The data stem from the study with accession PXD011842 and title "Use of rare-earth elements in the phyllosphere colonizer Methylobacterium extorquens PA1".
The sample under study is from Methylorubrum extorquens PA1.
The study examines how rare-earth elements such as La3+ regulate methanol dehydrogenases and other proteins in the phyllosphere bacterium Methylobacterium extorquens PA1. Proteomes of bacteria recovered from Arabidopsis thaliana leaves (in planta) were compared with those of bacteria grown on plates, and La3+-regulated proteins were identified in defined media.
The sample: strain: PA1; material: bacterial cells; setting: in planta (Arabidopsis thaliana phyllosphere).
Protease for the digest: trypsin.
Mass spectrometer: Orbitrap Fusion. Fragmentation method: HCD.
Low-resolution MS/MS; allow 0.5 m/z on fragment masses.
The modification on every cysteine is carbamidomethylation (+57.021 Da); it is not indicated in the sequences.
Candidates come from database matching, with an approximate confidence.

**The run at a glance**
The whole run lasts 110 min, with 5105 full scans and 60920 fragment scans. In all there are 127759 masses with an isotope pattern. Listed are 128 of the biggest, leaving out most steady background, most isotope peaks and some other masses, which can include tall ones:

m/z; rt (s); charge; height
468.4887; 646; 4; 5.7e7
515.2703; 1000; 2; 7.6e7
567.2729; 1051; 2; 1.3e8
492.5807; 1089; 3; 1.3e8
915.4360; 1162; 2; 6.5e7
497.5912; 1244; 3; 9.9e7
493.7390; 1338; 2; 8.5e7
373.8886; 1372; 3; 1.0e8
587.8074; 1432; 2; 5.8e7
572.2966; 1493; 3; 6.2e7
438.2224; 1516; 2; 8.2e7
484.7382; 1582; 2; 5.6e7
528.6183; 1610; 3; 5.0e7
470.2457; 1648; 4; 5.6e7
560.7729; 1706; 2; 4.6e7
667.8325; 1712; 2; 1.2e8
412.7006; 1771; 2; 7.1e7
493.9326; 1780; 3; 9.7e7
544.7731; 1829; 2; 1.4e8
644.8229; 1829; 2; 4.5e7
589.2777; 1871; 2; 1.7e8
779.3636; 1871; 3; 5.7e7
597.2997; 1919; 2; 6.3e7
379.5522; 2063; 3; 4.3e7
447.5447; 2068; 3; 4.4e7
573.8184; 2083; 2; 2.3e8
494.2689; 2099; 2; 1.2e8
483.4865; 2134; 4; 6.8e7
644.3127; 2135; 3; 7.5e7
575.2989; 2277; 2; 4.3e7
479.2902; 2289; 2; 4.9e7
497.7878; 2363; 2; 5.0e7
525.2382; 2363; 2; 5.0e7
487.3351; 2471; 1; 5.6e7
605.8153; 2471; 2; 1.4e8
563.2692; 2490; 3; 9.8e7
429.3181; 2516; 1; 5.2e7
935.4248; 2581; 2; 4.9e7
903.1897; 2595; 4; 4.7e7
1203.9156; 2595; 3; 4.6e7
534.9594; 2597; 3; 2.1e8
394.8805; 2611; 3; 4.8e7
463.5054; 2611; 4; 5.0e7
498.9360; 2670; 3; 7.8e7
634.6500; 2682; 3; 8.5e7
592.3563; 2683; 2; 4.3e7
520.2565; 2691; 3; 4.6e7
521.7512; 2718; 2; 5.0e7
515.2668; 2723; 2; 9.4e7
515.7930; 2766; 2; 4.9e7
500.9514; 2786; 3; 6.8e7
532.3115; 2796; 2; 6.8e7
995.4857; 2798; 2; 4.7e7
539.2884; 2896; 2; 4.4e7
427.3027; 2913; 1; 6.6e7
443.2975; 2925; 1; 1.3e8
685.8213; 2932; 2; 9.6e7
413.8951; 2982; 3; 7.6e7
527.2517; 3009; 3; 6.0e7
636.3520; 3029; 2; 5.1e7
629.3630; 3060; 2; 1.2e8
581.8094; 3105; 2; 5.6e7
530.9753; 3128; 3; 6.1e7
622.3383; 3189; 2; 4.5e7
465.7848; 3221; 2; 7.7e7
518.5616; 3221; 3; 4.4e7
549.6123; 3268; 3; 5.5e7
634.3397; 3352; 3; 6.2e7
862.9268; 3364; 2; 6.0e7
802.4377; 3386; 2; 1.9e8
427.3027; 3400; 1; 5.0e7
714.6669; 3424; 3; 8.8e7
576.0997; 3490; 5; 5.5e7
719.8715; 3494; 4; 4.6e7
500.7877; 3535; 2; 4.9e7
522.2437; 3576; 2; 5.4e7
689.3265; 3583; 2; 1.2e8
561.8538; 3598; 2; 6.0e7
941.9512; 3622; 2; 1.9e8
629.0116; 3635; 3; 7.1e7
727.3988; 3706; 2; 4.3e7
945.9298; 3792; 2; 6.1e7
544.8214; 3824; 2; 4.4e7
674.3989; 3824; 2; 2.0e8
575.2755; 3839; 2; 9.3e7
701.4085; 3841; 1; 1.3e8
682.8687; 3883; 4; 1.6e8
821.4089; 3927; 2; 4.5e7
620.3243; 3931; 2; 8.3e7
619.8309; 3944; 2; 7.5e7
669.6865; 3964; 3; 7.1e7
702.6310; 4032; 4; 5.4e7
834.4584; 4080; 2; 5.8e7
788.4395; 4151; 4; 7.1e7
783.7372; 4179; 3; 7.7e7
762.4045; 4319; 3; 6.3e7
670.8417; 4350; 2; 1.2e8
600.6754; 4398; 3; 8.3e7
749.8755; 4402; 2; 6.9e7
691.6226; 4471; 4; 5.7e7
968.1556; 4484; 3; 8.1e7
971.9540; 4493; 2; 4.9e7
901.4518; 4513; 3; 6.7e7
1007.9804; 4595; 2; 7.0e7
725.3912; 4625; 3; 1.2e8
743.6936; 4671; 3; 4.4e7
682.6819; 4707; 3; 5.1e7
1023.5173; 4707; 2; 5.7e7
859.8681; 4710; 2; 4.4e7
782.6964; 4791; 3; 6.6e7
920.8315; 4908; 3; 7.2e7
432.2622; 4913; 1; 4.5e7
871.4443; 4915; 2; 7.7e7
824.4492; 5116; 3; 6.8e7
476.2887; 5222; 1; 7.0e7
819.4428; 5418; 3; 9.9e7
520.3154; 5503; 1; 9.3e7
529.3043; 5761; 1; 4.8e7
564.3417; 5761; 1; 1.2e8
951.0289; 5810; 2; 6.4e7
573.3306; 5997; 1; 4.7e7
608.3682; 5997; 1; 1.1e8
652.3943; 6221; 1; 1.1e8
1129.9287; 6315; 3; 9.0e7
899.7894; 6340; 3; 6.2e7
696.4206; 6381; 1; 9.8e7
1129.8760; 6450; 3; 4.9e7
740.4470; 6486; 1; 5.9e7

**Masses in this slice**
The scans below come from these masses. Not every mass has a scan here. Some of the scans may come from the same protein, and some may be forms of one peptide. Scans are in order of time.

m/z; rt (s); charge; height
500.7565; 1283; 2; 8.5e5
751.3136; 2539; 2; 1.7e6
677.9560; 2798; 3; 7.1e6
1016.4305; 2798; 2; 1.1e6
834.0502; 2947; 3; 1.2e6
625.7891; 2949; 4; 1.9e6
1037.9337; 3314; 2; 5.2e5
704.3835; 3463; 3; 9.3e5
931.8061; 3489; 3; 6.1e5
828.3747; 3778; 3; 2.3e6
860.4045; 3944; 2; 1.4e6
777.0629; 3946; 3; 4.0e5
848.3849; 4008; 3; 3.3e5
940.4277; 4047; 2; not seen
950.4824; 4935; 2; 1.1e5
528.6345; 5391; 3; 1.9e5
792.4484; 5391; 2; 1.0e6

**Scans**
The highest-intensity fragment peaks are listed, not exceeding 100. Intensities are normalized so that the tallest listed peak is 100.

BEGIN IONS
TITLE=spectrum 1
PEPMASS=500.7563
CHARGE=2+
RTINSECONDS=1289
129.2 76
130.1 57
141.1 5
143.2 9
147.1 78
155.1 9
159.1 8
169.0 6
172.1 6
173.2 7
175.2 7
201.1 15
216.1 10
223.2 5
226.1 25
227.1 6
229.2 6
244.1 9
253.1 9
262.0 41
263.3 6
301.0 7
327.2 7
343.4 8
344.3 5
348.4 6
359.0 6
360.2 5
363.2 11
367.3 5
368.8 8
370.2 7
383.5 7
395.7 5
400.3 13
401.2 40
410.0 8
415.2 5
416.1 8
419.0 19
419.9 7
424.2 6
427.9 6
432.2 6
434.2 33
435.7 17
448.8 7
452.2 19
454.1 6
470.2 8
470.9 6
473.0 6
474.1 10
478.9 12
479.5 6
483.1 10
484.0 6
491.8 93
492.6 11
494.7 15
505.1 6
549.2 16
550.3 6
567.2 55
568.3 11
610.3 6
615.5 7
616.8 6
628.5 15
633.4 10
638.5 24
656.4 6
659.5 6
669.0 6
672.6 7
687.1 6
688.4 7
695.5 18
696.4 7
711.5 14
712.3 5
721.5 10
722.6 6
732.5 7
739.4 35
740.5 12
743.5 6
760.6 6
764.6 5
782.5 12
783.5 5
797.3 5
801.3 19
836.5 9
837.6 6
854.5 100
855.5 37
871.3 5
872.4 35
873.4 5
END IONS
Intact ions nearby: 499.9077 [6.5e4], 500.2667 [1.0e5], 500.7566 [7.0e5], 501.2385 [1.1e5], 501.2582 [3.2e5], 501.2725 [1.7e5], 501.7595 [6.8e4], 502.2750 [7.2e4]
Putative IDs: {"[Gln->pyro-Glu]-QALRDATDK": "99%"}
From: Uncharacterized protein (BK022_03290, A0A1S1P9C9, Methylorubrum extorquens)
Fragment assignments:
- y1-H2O, 129.2
- y1, 147.1
- a2, 155.1
- y2-H2O, 244.1
- y2, 262.0
- y3, 363.2
- y7(2+), 410.0
- y4, 434.2
- b4, 452.2
- prec-H2O(2+), 491.8
- y5, 549.2
- b5, 567.2
- b5 iso1, 568.3
- b6, 638.5
- b7, 739.4
- b7 iso1, 740.5
- y7-NH3, 801.3
- b8, 854.5
- b8 iso1, 855.5

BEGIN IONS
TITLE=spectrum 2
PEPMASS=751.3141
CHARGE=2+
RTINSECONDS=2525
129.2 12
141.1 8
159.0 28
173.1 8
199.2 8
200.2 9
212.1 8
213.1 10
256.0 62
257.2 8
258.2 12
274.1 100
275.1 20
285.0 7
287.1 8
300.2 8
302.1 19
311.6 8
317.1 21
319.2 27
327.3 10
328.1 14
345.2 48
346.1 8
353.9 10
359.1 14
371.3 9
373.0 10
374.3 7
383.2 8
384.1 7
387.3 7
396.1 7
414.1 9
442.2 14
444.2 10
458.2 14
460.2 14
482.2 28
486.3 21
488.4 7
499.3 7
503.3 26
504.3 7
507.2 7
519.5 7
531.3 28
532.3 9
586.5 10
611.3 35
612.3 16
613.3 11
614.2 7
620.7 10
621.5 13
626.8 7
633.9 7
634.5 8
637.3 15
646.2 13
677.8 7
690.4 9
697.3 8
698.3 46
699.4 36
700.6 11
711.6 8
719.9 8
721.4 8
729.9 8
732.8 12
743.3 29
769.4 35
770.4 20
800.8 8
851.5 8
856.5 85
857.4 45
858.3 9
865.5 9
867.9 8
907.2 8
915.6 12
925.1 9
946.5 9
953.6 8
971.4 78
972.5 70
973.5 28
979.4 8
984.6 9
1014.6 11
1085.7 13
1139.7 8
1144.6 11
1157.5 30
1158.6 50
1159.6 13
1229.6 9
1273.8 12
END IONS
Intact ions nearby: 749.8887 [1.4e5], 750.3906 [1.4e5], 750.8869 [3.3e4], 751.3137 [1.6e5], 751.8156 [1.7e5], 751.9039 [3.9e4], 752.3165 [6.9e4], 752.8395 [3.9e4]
Putative IDs: {"ASDAWDSASEYGSR": "99%"}
From: Uncharacterized protein (BK022_03290, A0A1S1P9C9, Methylorubrum extorquens)
Fragment assignments:
- b2-H2O, 141.1
- b3-H2O, 256.0
- b3, 274.1
- a4, 317.1
- y3, 319.2
- b4, 345.2
- y4, 482.2
- y9(2+), 486.3
- a5, 503.3
- b5, 531.3
- b5 iso1, 532.3
- y5, 611.3
- y5 iso1, 612.3
- b6, 646.2
- y6, 698.3
- y7, 769.4
- y7 iso1, 770.4
- y8, 856.5
- y8 iso1, 857.4
- y9-H2O, 953.6
- y9, 971.4
- y10, 1157.5

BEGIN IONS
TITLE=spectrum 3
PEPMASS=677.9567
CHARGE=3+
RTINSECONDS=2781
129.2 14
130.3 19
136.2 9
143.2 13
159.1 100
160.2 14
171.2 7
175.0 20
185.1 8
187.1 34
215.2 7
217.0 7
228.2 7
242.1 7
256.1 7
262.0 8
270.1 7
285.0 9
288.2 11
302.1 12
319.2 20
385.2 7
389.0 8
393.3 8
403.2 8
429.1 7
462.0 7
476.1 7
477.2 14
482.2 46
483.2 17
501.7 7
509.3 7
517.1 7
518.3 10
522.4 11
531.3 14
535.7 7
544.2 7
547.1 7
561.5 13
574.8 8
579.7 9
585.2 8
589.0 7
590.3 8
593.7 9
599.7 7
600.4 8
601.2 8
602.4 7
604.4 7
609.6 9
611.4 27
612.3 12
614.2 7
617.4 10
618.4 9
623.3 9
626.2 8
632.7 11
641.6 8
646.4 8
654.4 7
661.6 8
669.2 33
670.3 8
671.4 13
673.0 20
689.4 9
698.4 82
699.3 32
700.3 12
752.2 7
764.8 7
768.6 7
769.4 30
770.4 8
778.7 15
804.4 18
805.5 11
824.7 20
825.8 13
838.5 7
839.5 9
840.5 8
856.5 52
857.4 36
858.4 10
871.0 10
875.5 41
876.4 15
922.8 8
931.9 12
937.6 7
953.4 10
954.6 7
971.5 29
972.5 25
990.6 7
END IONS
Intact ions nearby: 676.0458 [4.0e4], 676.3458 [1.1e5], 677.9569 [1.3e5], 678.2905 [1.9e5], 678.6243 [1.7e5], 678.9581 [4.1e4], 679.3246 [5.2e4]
Relative to scan 2, this peptide measures about 530.23 Da heavier. Shared peaks include scan 2's y3, y4, y5, y6, y7, y8 and y9. Moved by the same mass: that scan's b3 to 804.4 (b8 here), b4 to 875.5 (b9 here).
Putative IDs: {"DATDKASDAWDSASEYGSR": "99%"}
From: Uncharacterized protein (BK022_03290, A0A1S1P9C9, Methylorubrum extorquens)
Fragment assignments:
- immonium Y, 136.2
- immonium W, 159.1
- y1, 175.0
- b2, 187.1
- b3, 288.2
- y3, 319.2
- b4, 403.2
- y4, 482.2
- y4 iso1, 483.2
- b10-H2O(2+), 522.4
- b5 or b10(2+), 531.3
- b11(2+), 589.0
- y5, 611.4
- y5 iso1, 612.3
- b12-H2O(2+), 623.3
- b7-H2O, 671.4
- b7, 689.4
- y6, 698.4
- y6 iso1, 699.3
- y7, 769.4
- y7 iso1, 770.4
- b8, 804.4
- b8 iso1, 805.5
- y8-NH3, 839.5
- y8, 856.5
- b9, 875.5
- b9 iso1, 876.4
- y9, 971.5

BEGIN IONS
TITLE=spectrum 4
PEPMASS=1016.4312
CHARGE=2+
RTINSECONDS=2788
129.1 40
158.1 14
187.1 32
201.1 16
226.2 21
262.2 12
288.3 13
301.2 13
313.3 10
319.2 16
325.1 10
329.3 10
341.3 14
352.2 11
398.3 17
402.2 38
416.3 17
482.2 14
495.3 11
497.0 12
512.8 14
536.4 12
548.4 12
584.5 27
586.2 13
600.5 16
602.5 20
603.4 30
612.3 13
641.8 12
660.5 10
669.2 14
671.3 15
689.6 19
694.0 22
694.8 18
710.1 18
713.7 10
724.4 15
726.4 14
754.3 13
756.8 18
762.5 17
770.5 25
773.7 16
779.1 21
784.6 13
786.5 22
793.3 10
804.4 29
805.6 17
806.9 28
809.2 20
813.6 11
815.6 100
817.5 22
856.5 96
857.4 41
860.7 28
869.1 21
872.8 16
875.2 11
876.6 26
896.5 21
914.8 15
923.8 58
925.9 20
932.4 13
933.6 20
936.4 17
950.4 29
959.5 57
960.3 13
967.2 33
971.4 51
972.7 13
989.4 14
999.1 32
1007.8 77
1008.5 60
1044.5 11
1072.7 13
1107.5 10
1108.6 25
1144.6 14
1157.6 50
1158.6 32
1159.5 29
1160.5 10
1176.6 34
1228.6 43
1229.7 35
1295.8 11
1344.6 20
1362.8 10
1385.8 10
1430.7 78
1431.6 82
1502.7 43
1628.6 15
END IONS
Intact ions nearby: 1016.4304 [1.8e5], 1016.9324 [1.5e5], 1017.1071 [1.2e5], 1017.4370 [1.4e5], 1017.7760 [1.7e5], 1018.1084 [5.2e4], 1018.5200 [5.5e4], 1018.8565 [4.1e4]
Same neutral mass as scan 3, at another charge and at about the same time. Shared peaks include scan 3's b2, b3, b8, y3, y4, y8 and y9.
Putative IDs: {"DATDKASDAWDSASEYGSR": "99%"}
From: Uncharacterized protein (BK022_03290, A0A1S1P9C9, Methylorubrum extorquens)
Fragment assignments:
- b2, 187.1
- y2, 262.2
- b3, 288.3
- y3, 319.2
- y4, 482.2
- b8-H2O, 786.5
- b8, 804.4
- y15(2+), 815.6
- y8, 856.5
- y8 iso1, 857.4
- y17(2+), 923.8
- y9, 971.4
- prec-H2O(2+), 1007.8
- b10-NH3, 1044.5
- y10, 1157.6
- y10 iso1, 1158.6
- b11, 1176.6
- y11, 1228.6
- y11 iso1, 1229.7
- y13, 1430.7
- y13 iso1, 1431.6

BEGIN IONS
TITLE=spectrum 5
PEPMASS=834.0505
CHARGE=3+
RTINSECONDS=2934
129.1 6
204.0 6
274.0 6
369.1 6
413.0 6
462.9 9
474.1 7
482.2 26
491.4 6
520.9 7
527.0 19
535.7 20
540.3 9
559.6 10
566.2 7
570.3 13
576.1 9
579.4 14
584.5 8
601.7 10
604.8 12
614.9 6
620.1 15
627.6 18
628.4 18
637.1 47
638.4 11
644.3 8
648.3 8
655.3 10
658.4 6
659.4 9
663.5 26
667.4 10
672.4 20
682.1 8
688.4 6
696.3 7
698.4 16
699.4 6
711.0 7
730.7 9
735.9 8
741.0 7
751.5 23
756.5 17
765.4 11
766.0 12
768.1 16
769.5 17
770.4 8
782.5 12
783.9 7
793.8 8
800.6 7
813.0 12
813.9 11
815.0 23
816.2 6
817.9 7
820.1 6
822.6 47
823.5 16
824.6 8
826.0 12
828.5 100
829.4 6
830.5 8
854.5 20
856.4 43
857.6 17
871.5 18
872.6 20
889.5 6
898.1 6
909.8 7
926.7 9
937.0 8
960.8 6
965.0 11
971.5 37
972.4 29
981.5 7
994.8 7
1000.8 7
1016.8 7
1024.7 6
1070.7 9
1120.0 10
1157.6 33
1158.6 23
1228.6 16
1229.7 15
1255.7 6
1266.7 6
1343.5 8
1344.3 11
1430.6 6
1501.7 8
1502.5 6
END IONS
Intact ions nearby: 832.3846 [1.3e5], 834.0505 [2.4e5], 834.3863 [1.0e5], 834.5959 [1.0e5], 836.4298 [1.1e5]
Compared with scan 3, this peptide measures about 468.28 Da heavier. Shared peaks include that scan's y4, y6, y7, y8 and y9. Shifted by that mass: scan 3's b3 to 756.5 (b7 here), b4 to 871.5 (b8 here).
Putative IDs: {"QALRDATDKASDAWDSASEYGSR": "99%"}
From: Uncharacterized protein (BK022_03290, A0A1S1P9C9, Methylorubrum extorquens)
Fragment assignments:
- y4, 482.2
- b11(2+) or y10(2+), 579.4
- b5, 584.5
- b17(3+), 601.7
- y11(2+), 614.9
- b12(2+), 637.1
- b6-NH3, 638.4
- b13-H2O(2+) or y12-H2O(2+), 663.5
- b13(2+) or y12(2+), 672.4
- y6, 698.4
- y6 iso1, 699.4
- y14(2+) or y7-H2O, 751.5
- b7, 756.5
- b14(2+), 765.4
- y7, 769.5
- y7 iso1, 770.4
- b15(2+), 822.6
- prec-H2O(3+), 828.5
- b8-NH3, 854.5
- y8, 856.4
- b8, 871.5
- y9, 971.5
- y9 iso1, 972.4
- y19(2+), 1016.8
- b10, 1070.7
- b21(2+), 1120.0
- y10, 1157.6
- y10 iso1, 1158.6
- y11, 1228.6
- y11 iso1, 1229.7
- b12-NH3, 1255.7
- y13, 1430.6
- y14, 1501.7
- y14 iso1, 1502.5

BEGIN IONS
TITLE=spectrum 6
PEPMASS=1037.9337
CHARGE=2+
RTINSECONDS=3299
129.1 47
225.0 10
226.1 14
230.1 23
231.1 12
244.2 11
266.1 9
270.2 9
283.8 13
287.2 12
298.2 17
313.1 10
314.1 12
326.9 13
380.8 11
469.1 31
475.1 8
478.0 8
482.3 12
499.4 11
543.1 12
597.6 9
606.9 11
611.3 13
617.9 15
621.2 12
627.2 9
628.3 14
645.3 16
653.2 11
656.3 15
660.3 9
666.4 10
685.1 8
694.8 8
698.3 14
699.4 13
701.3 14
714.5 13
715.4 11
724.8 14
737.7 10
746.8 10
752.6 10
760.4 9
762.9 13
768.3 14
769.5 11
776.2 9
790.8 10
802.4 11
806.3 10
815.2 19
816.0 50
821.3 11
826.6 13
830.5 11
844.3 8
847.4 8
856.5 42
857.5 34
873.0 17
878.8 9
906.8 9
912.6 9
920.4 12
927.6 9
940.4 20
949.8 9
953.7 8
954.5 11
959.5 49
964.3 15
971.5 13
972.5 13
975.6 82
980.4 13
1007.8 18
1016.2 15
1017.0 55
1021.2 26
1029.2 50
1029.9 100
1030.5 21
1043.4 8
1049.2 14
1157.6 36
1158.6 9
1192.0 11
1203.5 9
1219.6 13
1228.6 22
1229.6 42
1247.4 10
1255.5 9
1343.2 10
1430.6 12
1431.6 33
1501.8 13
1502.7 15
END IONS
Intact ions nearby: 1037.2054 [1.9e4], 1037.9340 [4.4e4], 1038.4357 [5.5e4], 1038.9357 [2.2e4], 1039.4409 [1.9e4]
Putative IDs: {"[Carbamyl]-DATDKASDAWDSASEYGSR": "35%", "none of these": "65%"}
From: Uncharacterized protein (BK022_03290, A0A1S1P9C9, Methylorubrum extorquens), if the peptide is right
Fragment assignments:
- b2, 230.1
- y2-H2O, 244.2
- b3-H2O, 313.1
- y4, 482.3
- y5, 611.3
- b6-NH3, 628.3
- b6, 645.3
- y6, 698.3
- b8, 847.4
- y8, 856.5
- y16(2+), 873.0
- y9-NH3, 954.5
- y9, 971.5
- prec-H2O(2+), 1029.2
- prec-NH3(2+), 1029.9
- y10, 1157.6
- y10 iso1, 1158.6
- b11, 1219.6
- y11, 1228.6
- y13, 1430.6
- y14, 1501.8
- y14 iso1, 1502.7

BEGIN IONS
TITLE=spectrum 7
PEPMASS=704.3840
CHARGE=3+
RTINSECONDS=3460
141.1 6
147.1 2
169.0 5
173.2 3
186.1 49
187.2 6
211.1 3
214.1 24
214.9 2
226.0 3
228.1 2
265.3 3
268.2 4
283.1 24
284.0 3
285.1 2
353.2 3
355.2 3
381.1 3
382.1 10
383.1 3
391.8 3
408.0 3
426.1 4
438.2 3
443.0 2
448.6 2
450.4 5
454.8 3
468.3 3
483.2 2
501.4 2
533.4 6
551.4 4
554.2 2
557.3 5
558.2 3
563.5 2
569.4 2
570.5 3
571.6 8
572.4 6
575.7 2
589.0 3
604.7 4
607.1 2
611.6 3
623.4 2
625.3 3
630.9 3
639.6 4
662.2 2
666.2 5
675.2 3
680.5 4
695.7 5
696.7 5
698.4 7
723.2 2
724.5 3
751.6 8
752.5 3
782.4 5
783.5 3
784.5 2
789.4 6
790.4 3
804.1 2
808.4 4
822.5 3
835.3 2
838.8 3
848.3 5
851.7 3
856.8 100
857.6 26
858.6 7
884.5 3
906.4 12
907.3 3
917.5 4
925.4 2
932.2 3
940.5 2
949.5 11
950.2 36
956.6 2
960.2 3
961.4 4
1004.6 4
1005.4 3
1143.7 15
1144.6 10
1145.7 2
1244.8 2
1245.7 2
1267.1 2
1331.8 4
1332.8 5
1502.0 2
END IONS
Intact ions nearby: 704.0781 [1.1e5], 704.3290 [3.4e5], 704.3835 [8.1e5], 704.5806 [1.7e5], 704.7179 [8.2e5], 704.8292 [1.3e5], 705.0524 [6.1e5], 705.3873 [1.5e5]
Putative IDs: {"NVSVPLGLSTPEKPEISSTR": "50%", "NVSVPIGLSTPEKPEISSTR": "50%"}
From: Putative aminohydrolase/amidase (TK0001_1713, A0A2N9ALV1, Methylorubrum extorquens)
Fragment assignments (best match):
- a2, 186.1
- b2, 214.1
- b3-H2O, 283.1
- y10(3+) or b4-H2O, 382.1
- y4, 450.4
- y16(3+), 571.6
- y14(2+), 751.6
- y7, 789.4
- y7 iso1, 790.4
- y16(2+), 856.8
- y17(2+), 906.4
- y8, 917.5
- y18(2+), 949.5
- y10, 1143.7
- y10 iso1, 1144.6
- y11, 1244.8
- y12, 1331.8
- y14, 1502.0

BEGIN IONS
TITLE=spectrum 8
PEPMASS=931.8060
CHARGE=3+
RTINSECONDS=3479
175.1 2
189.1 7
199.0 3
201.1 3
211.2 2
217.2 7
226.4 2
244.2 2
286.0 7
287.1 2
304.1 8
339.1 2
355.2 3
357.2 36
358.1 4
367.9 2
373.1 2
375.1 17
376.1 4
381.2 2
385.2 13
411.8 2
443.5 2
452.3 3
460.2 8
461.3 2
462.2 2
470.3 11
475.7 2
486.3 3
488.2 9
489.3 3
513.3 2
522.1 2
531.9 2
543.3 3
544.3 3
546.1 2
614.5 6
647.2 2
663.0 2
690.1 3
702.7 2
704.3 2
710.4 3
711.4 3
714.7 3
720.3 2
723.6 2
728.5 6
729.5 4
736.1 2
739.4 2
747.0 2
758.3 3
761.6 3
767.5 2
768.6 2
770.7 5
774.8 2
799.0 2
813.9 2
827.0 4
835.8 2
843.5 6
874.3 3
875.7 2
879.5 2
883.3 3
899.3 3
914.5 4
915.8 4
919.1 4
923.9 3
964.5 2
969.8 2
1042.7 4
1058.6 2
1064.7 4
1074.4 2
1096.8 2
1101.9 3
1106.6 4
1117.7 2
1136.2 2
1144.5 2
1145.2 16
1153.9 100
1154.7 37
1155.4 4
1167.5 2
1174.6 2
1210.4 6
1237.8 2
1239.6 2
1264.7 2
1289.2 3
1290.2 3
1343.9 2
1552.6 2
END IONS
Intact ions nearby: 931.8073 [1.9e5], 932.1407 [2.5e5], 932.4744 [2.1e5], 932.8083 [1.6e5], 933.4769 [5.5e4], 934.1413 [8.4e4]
Putative IDs: {"SESAIPAAERIEPVTAEQADNAGTPLR": "99%"}
From: Acetaldehyde dehydrogenase (BK022_09705, A0A1S1P837, Methylorubrum extorquens)
Fragment assignments:
- y1, 175.1
- a2, 189.1
- b2-H2O, 199.0
- b2, 217.2
- b3, 304.1
- b4-H2O, 357.2
- b4-H2O iso1, 358.1
- b4, 375.1
- b4 iso1, 376.1
- y3, 385.2
- b5-H2O, 470.3
- y4, 486.3
- b5, 488.2
- b5 iso1, 489.3
- y5, 543.3
- y6, 614.5
- y7, 728.5
- y15(2+), 770.7
- y8, 843.5
- y9, 914.5
- y10, 1042.7
- y22(2+), 1153.9
- y23(2+), 1210.4
- y25(2+), 1289.2

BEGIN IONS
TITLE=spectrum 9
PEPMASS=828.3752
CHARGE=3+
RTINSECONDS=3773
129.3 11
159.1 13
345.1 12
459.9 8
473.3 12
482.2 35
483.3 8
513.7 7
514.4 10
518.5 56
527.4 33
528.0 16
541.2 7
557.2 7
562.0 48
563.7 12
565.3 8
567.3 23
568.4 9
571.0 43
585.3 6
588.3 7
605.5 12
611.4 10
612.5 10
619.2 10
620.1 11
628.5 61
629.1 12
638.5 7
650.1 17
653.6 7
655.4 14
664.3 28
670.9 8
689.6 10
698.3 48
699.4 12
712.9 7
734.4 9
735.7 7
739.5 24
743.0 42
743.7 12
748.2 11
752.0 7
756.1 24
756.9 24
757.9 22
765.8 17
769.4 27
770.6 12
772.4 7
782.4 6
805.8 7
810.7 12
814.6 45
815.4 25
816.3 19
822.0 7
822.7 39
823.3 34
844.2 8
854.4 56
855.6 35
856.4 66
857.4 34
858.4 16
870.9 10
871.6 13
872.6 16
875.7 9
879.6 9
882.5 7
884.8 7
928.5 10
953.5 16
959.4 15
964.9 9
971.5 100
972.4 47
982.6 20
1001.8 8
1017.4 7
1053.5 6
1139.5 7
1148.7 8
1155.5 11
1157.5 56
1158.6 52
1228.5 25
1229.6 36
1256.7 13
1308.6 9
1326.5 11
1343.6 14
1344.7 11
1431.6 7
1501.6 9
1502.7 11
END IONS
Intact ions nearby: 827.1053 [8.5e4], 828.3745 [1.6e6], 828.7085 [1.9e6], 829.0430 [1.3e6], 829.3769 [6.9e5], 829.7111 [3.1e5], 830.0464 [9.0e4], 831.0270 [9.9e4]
Compared with scan 5, this peptide measures about 17.03 Da lighter. Recurring here: that scan's y4, y6, y7, y8, y9, y10, y11 and y14. Shifted by that mass, divided by the ion's charge: scan 5's b5 to 567.3, b7 to 739.5, b8 to 854.4, b10 to 1053.5, b12(2+) to 628.5.
Putative IDs: {"[Gln->pyro-Glu]-QALRDATDKASDAWDSASEYGSR": "99%"}
From: Uncharacterized protein (BK022_03290, A0A1S1P9C9, Methylorubrum extorquens)
Fragment assignments:
- immonium W, 159.1
- y4, 482.2
- y4 iso1, 483.3
- b10(2+), 527.4
- b11-H2O(2+), 562.0
- b5, 567.3
- b5 iso1, 568.4
- b11(2+), 571.0
- y5, 611.4
- b12(2+), 628.5
- b6, 638.5
- y6, 698.3
- y6 iso1, 699.4
- b7, 739.5
- y7, 769.4
- b15(2+), 814.6
- prec-H2O(3+), 822.7
- b8, 854.4
- b8 iso1, 855.6
- y8, 856.4
- y8 iso1, 857.4
- y9-H2O, 953.5
- y18(2+), 959.4
- y9, 971.5
- y9 iso1, 972.4
- b9, 982.6
- b10, 1053.5
- y10-H2O, 1139.5
- b22(2+), 1155.5
- y10, 1157.5
- y11, 1228.5
- b13-H2O, 1308.6
- y12, 1343.6
- y12 iso1, 1344.7
- y14, 1501.6

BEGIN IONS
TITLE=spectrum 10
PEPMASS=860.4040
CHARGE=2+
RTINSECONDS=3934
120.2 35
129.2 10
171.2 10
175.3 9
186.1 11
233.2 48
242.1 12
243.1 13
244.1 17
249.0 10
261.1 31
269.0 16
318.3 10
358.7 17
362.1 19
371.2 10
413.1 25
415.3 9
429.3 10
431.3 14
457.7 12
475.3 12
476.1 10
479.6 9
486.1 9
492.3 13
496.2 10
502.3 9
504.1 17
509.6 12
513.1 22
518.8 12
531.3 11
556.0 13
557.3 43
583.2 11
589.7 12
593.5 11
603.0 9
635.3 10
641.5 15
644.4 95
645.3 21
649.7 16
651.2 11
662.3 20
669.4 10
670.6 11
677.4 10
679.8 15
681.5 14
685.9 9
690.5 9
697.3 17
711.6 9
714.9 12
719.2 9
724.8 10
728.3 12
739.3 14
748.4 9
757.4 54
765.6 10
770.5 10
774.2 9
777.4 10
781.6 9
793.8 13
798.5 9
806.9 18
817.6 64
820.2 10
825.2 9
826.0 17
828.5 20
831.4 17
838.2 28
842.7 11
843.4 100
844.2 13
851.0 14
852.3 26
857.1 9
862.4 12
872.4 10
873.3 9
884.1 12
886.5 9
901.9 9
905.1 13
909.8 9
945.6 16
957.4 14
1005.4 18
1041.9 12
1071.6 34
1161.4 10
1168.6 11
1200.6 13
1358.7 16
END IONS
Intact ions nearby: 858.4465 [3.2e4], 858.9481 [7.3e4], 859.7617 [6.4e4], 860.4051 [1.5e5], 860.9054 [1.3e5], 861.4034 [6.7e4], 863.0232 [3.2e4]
Putative IDs: {"LFTSAENEALSGACHL": "99%"}
From: Acetaldehyde dehydrogenase (BK022_09705, A0A1S1P837, Methylorubrum extorquens)
Fragment assignments:
- immonium F, 120.2
- a2, 233.2
- b2-H2O, 243.1
- b2, 261.1
- b3, 362.1
- y3, 429.3
- b4-H2O, 431.3
- a5, 492.3
- b5-H2O, 502.3
- y5, 557.3
- y6, 644.4
- y6 iso1, 645.3
- y13(2+), 679.8
- y7, 757.4
- y8, 828.5
- b9-H2O, 945.6
- y9, 957.4
- y10, 1071.6
- y11, 1200.6
- y13, 1358.7

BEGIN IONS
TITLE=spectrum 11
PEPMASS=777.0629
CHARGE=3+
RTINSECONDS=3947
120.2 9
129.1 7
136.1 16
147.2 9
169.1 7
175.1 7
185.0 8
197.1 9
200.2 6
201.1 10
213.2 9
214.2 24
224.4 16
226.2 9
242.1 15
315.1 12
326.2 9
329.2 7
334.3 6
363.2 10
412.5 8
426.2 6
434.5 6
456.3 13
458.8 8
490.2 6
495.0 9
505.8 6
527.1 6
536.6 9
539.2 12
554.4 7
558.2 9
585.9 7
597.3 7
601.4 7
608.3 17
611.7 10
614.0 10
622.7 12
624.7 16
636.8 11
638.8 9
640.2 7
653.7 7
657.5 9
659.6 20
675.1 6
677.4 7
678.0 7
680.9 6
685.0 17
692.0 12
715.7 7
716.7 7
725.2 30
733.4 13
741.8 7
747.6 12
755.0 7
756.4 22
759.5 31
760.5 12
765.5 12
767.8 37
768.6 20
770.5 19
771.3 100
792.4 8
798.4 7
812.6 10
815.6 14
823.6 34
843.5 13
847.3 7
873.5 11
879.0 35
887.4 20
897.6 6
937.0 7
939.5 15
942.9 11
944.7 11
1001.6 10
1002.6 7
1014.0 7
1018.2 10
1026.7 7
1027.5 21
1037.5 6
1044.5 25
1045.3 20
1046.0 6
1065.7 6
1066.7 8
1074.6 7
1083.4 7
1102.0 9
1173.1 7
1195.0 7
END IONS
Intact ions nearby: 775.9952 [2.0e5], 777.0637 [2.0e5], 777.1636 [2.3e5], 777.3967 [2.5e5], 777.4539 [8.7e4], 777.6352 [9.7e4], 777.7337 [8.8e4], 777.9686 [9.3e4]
Putative IDs: {"QISNLQQSISDAEQRGENALK": "95%"}
From: Keratin, type II cytoskeletal 1 (KRT1, P04264, Homo sapiens) (or a close relative), a common contaminant
Fragment assignments:
- y1-H2O, 129.1
- y1, 147.2
- a2, 214.2
- b2, 242.1
- b3, 329.2
- b4-NH3, 426.2
- b5-NH3, 539.2
- y10(2+), 558.2
- b11(2+), 608.3
- y12(2+), 659.6
- y14(2+), 759.5
- y7-NH3, 770.5
- prec-H2O(3+), 771.3
- b7, 812.6
- y15(2+), 823.6
- y16(2+), 887.4
- y8-H2O, 897.6
- b17(2+), 942.9
- y9 or y19(2+), 1044.5

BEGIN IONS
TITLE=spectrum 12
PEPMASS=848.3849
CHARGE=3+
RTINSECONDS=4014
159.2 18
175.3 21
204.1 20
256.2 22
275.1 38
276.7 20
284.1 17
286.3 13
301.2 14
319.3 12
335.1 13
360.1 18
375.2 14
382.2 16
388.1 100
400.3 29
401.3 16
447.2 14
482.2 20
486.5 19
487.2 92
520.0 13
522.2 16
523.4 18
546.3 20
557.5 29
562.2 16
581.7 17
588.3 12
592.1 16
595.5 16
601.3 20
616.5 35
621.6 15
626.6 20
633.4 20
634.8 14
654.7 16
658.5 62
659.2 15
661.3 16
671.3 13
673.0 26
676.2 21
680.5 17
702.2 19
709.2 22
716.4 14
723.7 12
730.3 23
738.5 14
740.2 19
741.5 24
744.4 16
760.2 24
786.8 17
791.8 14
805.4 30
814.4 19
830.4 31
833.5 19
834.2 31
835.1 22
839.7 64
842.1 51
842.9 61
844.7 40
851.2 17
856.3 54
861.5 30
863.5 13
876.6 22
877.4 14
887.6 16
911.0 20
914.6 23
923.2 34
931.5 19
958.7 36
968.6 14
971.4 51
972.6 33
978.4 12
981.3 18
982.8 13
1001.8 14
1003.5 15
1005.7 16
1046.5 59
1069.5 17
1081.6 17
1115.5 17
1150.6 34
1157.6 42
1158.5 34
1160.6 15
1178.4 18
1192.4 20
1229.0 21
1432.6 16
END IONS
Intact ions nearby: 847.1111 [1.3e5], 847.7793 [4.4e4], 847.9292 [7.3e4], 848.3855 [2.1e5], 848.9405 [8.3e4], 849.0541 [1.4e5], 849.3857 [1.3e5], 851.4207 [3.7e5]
Putative IDs: none found

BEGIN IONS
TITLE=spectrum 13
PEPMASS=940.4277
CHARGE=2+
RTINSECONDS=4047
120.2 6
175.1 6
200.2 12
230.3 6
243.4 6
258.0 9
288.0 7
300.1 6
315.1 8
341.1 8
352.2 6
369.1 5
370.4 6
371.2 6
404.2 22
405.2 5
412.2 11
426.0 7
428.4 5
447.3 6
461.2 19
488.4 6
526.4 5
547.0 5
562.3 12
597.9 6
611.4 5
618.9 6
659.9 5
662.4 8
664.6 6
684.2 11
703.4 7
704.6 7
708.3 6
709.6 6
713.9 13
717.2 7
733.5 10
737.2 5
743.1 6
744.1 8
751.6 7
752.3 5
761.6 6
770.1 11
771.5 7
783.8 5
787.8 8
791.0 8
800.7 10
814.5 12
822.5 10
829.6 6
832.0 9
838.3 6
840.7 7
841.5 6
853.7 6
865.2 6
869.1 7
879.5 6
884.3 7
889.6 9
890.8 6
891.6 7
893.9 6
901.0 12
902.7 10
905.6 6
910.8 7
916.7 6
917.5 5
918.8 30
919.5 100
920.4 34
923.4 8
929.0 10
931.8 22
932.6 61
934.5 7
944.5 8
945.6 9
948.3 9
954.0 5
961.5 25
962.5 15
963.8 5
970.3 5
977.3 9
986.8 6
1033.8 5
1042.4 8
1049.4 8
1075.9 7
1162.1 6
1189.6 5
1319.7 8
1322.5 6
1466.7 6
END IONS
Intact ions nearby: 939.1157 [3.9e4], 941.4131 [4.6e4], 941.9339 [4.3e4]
Putative IDs: unassigned

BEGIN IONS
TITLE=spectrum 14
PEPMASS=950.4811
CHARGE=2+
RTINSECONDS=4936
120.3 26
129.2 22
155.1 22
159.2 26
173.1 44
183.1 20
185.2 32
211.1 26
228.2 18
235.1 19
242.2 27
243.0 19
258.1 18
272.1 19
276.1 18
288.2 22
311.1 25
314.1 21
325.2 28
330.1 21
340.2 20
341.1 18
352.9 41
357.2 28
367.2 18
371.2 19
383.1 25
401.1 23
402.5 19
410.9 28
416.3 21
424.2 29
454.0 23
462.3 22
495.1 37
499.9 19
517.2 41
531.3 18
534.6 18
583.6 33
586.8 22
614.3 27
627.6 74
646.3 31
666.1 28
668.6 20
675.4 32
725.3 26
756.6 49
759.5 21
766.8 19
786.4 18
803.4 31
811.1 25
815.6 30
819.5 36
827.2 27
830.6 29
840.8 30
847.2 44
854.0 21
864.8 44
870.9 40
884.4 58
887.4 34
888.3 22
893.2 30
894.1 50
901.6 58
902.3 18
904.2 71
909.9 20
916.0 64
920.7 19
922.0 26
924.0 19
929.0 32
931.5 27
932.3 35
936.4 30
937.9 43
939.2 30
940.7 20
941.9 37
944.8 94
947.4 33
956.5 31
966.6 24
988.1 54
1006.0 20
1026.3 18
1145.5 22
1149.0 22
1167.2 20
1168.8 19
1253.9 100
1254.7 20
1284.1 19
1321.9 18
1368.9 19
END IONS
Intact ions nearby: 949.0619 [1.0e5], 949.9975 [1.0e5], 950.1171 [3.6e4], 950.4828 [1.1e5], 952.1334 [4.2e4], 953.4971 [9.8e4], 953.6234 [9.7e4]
Putative IDs: {"AIEGGVSETPSGLNEQRR": "25%", "none of these": "75%"}
From: Response regulator receiver protein (Mchl_1565, B7KSS8, Methylorubrum extorquens), if the peptide is right
Fragment assignments:
- b2, 185.2
- b3, 314.1
- b4, 371.2
- b7, 614.3
- b8-H2O, 725.3
- y6, 815.6

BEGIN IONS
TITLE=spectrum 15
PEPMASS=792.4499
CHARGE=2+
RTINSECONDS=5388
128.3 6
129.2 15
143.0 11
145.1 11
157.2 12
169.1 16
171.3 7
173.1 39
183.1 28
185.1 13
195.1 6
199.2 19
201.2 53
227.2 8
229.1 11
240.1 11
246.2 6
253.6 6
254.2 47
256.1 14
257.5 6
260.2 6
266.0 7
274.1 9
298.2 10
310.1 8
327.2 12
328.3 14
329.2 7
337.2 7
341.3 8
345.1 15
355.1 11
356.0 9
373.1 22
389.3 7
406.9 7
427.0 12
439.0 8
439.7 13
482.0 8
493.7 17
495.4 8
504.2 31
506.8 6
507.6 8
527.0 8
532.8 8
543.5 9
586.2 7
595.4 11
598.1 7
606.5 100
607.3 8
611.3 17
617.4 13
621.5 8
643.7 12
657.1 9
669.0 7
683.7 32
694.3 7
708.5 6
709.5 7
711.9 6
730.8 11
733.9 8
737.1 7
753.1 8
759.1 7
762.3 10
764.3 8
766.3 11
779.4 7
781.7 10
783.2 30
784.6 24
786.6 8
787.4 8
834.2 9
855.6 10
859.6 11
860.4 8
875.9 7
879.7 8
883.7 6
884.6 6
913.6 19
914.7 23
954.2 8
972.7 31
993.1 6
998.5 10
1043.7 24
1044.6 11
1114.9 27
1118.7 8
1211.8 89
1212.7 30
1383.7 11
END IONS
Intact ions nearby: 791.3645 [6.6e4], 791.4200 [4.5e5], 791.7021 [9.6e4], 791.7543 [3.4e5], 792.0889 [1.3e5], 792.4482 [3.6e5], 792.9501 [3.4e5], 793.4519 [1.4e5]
Putative IDs: {"VTATPAALELIDELK": "99%"}
From: Acetaldehyde dehydrogenase (BK022_09705, A0A1S1P837, Methylorubrum extorquens)
Fragment assignments:
- y1-H2O, 129.2
- a2, 173.1
- b2-H2O, 183.1
- b2, 201.2
- b3-H2O, 254.2
- y2, 260.2
- a4, 345.1
- b4, 373.1
- y3, 389.3
- y4, 504.2
- y11(2+), 606.5
- y5, 617.4
- y12(2+), 657.1
- y13-H2O(2+), 683.7
- y7, 859.6
- y7 iso1, 860.4
- y8, 972.7
- y9, 1043.7
- y9 iso1, 1044.6
- y10, 1114.9
- y11, 1211.8
- y11 iso1, 1212.7
- y13, 1383.7

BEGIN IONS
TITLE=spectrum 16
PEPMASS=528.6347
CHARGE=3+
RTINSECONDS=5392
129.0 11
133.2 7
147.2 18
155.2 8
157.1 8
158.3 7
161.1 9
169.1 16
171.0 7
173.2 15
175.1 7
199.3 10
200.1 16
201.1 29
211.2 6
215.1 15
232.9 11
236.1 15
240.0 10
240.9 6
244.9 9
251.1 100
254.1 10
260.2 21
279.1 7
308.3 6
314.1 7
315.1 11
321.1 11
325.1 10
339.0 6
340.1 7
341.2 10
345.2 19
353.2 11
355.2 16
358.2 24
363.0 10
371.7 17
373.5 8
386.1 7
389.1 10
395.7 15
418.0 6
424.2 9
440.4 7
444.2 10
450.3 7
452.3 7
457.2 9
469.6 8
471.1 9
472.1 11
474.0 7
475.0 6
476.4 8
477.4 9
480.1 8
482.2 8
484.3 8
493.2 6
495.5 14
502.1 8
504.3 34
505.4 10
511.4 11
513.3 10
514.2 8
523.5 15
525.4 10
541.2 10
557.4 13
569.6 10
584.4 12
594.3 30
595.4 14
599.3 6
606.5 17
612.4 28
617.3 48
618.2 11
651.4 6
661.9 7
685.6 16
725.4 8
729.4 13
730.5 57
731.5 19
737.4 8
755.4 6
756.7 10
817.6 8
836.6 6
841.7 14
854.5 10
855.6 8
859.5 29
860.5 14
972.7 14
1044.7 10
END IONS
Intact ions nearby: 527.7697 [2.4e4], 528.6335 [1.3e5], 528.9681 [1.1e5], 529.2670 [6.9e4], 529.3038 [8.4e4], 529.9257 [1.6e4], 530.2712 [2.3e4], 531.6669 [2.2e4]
Same neutral mass as scan 15, in a different charge state and at about the same time. Recurring here: that scan's b2, y2, y4, y5, y7 and y11(2+).
Putative IDs: {"VTATPAALELIDELK": "99%"}
From: Acetaldehyde dehydrogenase (BK022_09705, A0A1S1P837, Methylorubrum extorquens)
Fragment assignments:
- y1, 147.2
- a2, 173.2
- b2, 201.1
- y2, 260.2
- a4, 345.2
- b4-H2O, 355.2
- b5-H2O, 452.3
- b10(2+), 484.3
- y4, 504.3
- y4 iso1, 505.4
- b7-H2O, 594.3
- b7-H2O iso1, 595.4
- y5-H2O, 599.3
- y11(2+), 606.5
- b7, 612.4
- y5, 617.3
- y5 iso1, 618.2
- b8, 725.4
- y6, 730.5
- y6 iso1, 731.5
- b9, 854.5
- y7, 859.5
- y7 iso1, 860.5

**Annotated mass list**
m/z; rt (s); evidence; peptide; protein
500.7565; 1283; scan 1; [Gln->pyro-Glu]-QALRDATDK; Uncharacterized protein (A0A1S1P9C9)
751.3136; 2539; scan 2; ASDAWDSASEYGSR; Uncharacterized protein (A0A1S1P9C9)
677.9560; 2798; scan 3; DATDKASDAWDSASEYGSR; Uncharacterized protein (A0A1S1P9C9)
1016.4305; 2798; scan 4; DATDKASDAWDSASEYGSR; Uncharacterized protein (A0A1S1P9C9)
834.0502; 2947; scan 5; QALRDATDKASDAWDSASEYGSR; Uncharacterized protein (A0A1S1P9C9)
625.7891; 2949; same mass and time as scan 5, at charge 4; QALRDATDKASDAWDSASEYGSR; Uncharacterized protein (A0A1S1P9C9)
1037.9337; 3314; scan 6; [Carbamyl]-DATDKASDAWDSASEYGSR (only a guess); Uncharacterized protein (A0A1S1P9C9), if the peptide is right
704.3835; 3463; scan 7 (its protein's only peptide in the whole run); NVSVPLGLSTPEKPEISSTR (I or L uncertain); Putative aminohydrolase/amidase (A0A2N9ALV1) (rests on one peptide)
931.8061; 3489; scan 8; SESAIPAAERIEPVTAEQADNAGTPLR; Acetaldehyde dehydrogenase (A0A1S1P837)
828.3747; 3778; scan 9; [Gln->pyro-Glu]-QALRDATDKASDAWDSASEYGSR; Uncharacterized protein (A0A1S1P9C9)
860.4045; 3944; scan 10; LFTSAENEALSGACHL; Acetaldehyde dehydrogenase (A0A1S1P837)
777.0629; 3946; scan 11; QISNLQQSISDAEQRGENALK; KRT1 of Homo sapiens (or a close relative), a contaminant
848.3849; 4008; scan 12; unknown; -
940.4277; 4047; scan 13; unknown; -
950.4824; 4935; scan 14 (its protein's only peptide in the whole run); AIEGGVSETPSGLNEQRR (only a guess); Response regulator receiver protein (B7KSS8), if the peptide is right (rests on one peptide)
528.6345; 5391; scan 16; VTATPAALELIDELK; Acetaldehyde dehydrogenase (A0A1S1P837)
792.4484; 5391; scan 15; VTATPAALELIDELK; Acetaldehyde dehydrogenase (A0A1S1P837)

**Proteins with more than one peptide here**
- Scans 1, 2, 3, 4, 5 and 9: 4 peptides of Uncharacterized protein (BK022_03290, A0A1S1P9C9, Methylorubrum extorquens). These scans cover residues 76-98 of its 155 residues. Scan 6 may belong here too.
- Scans 8, 10, 15 and 16: 3 peptides of Acetaldehyde dehydrogenase (BK022_09705, A0A1S1P837, Methylorubrum extorquens). These scans cover residues 2-43 and 131-146 of its 146 residues.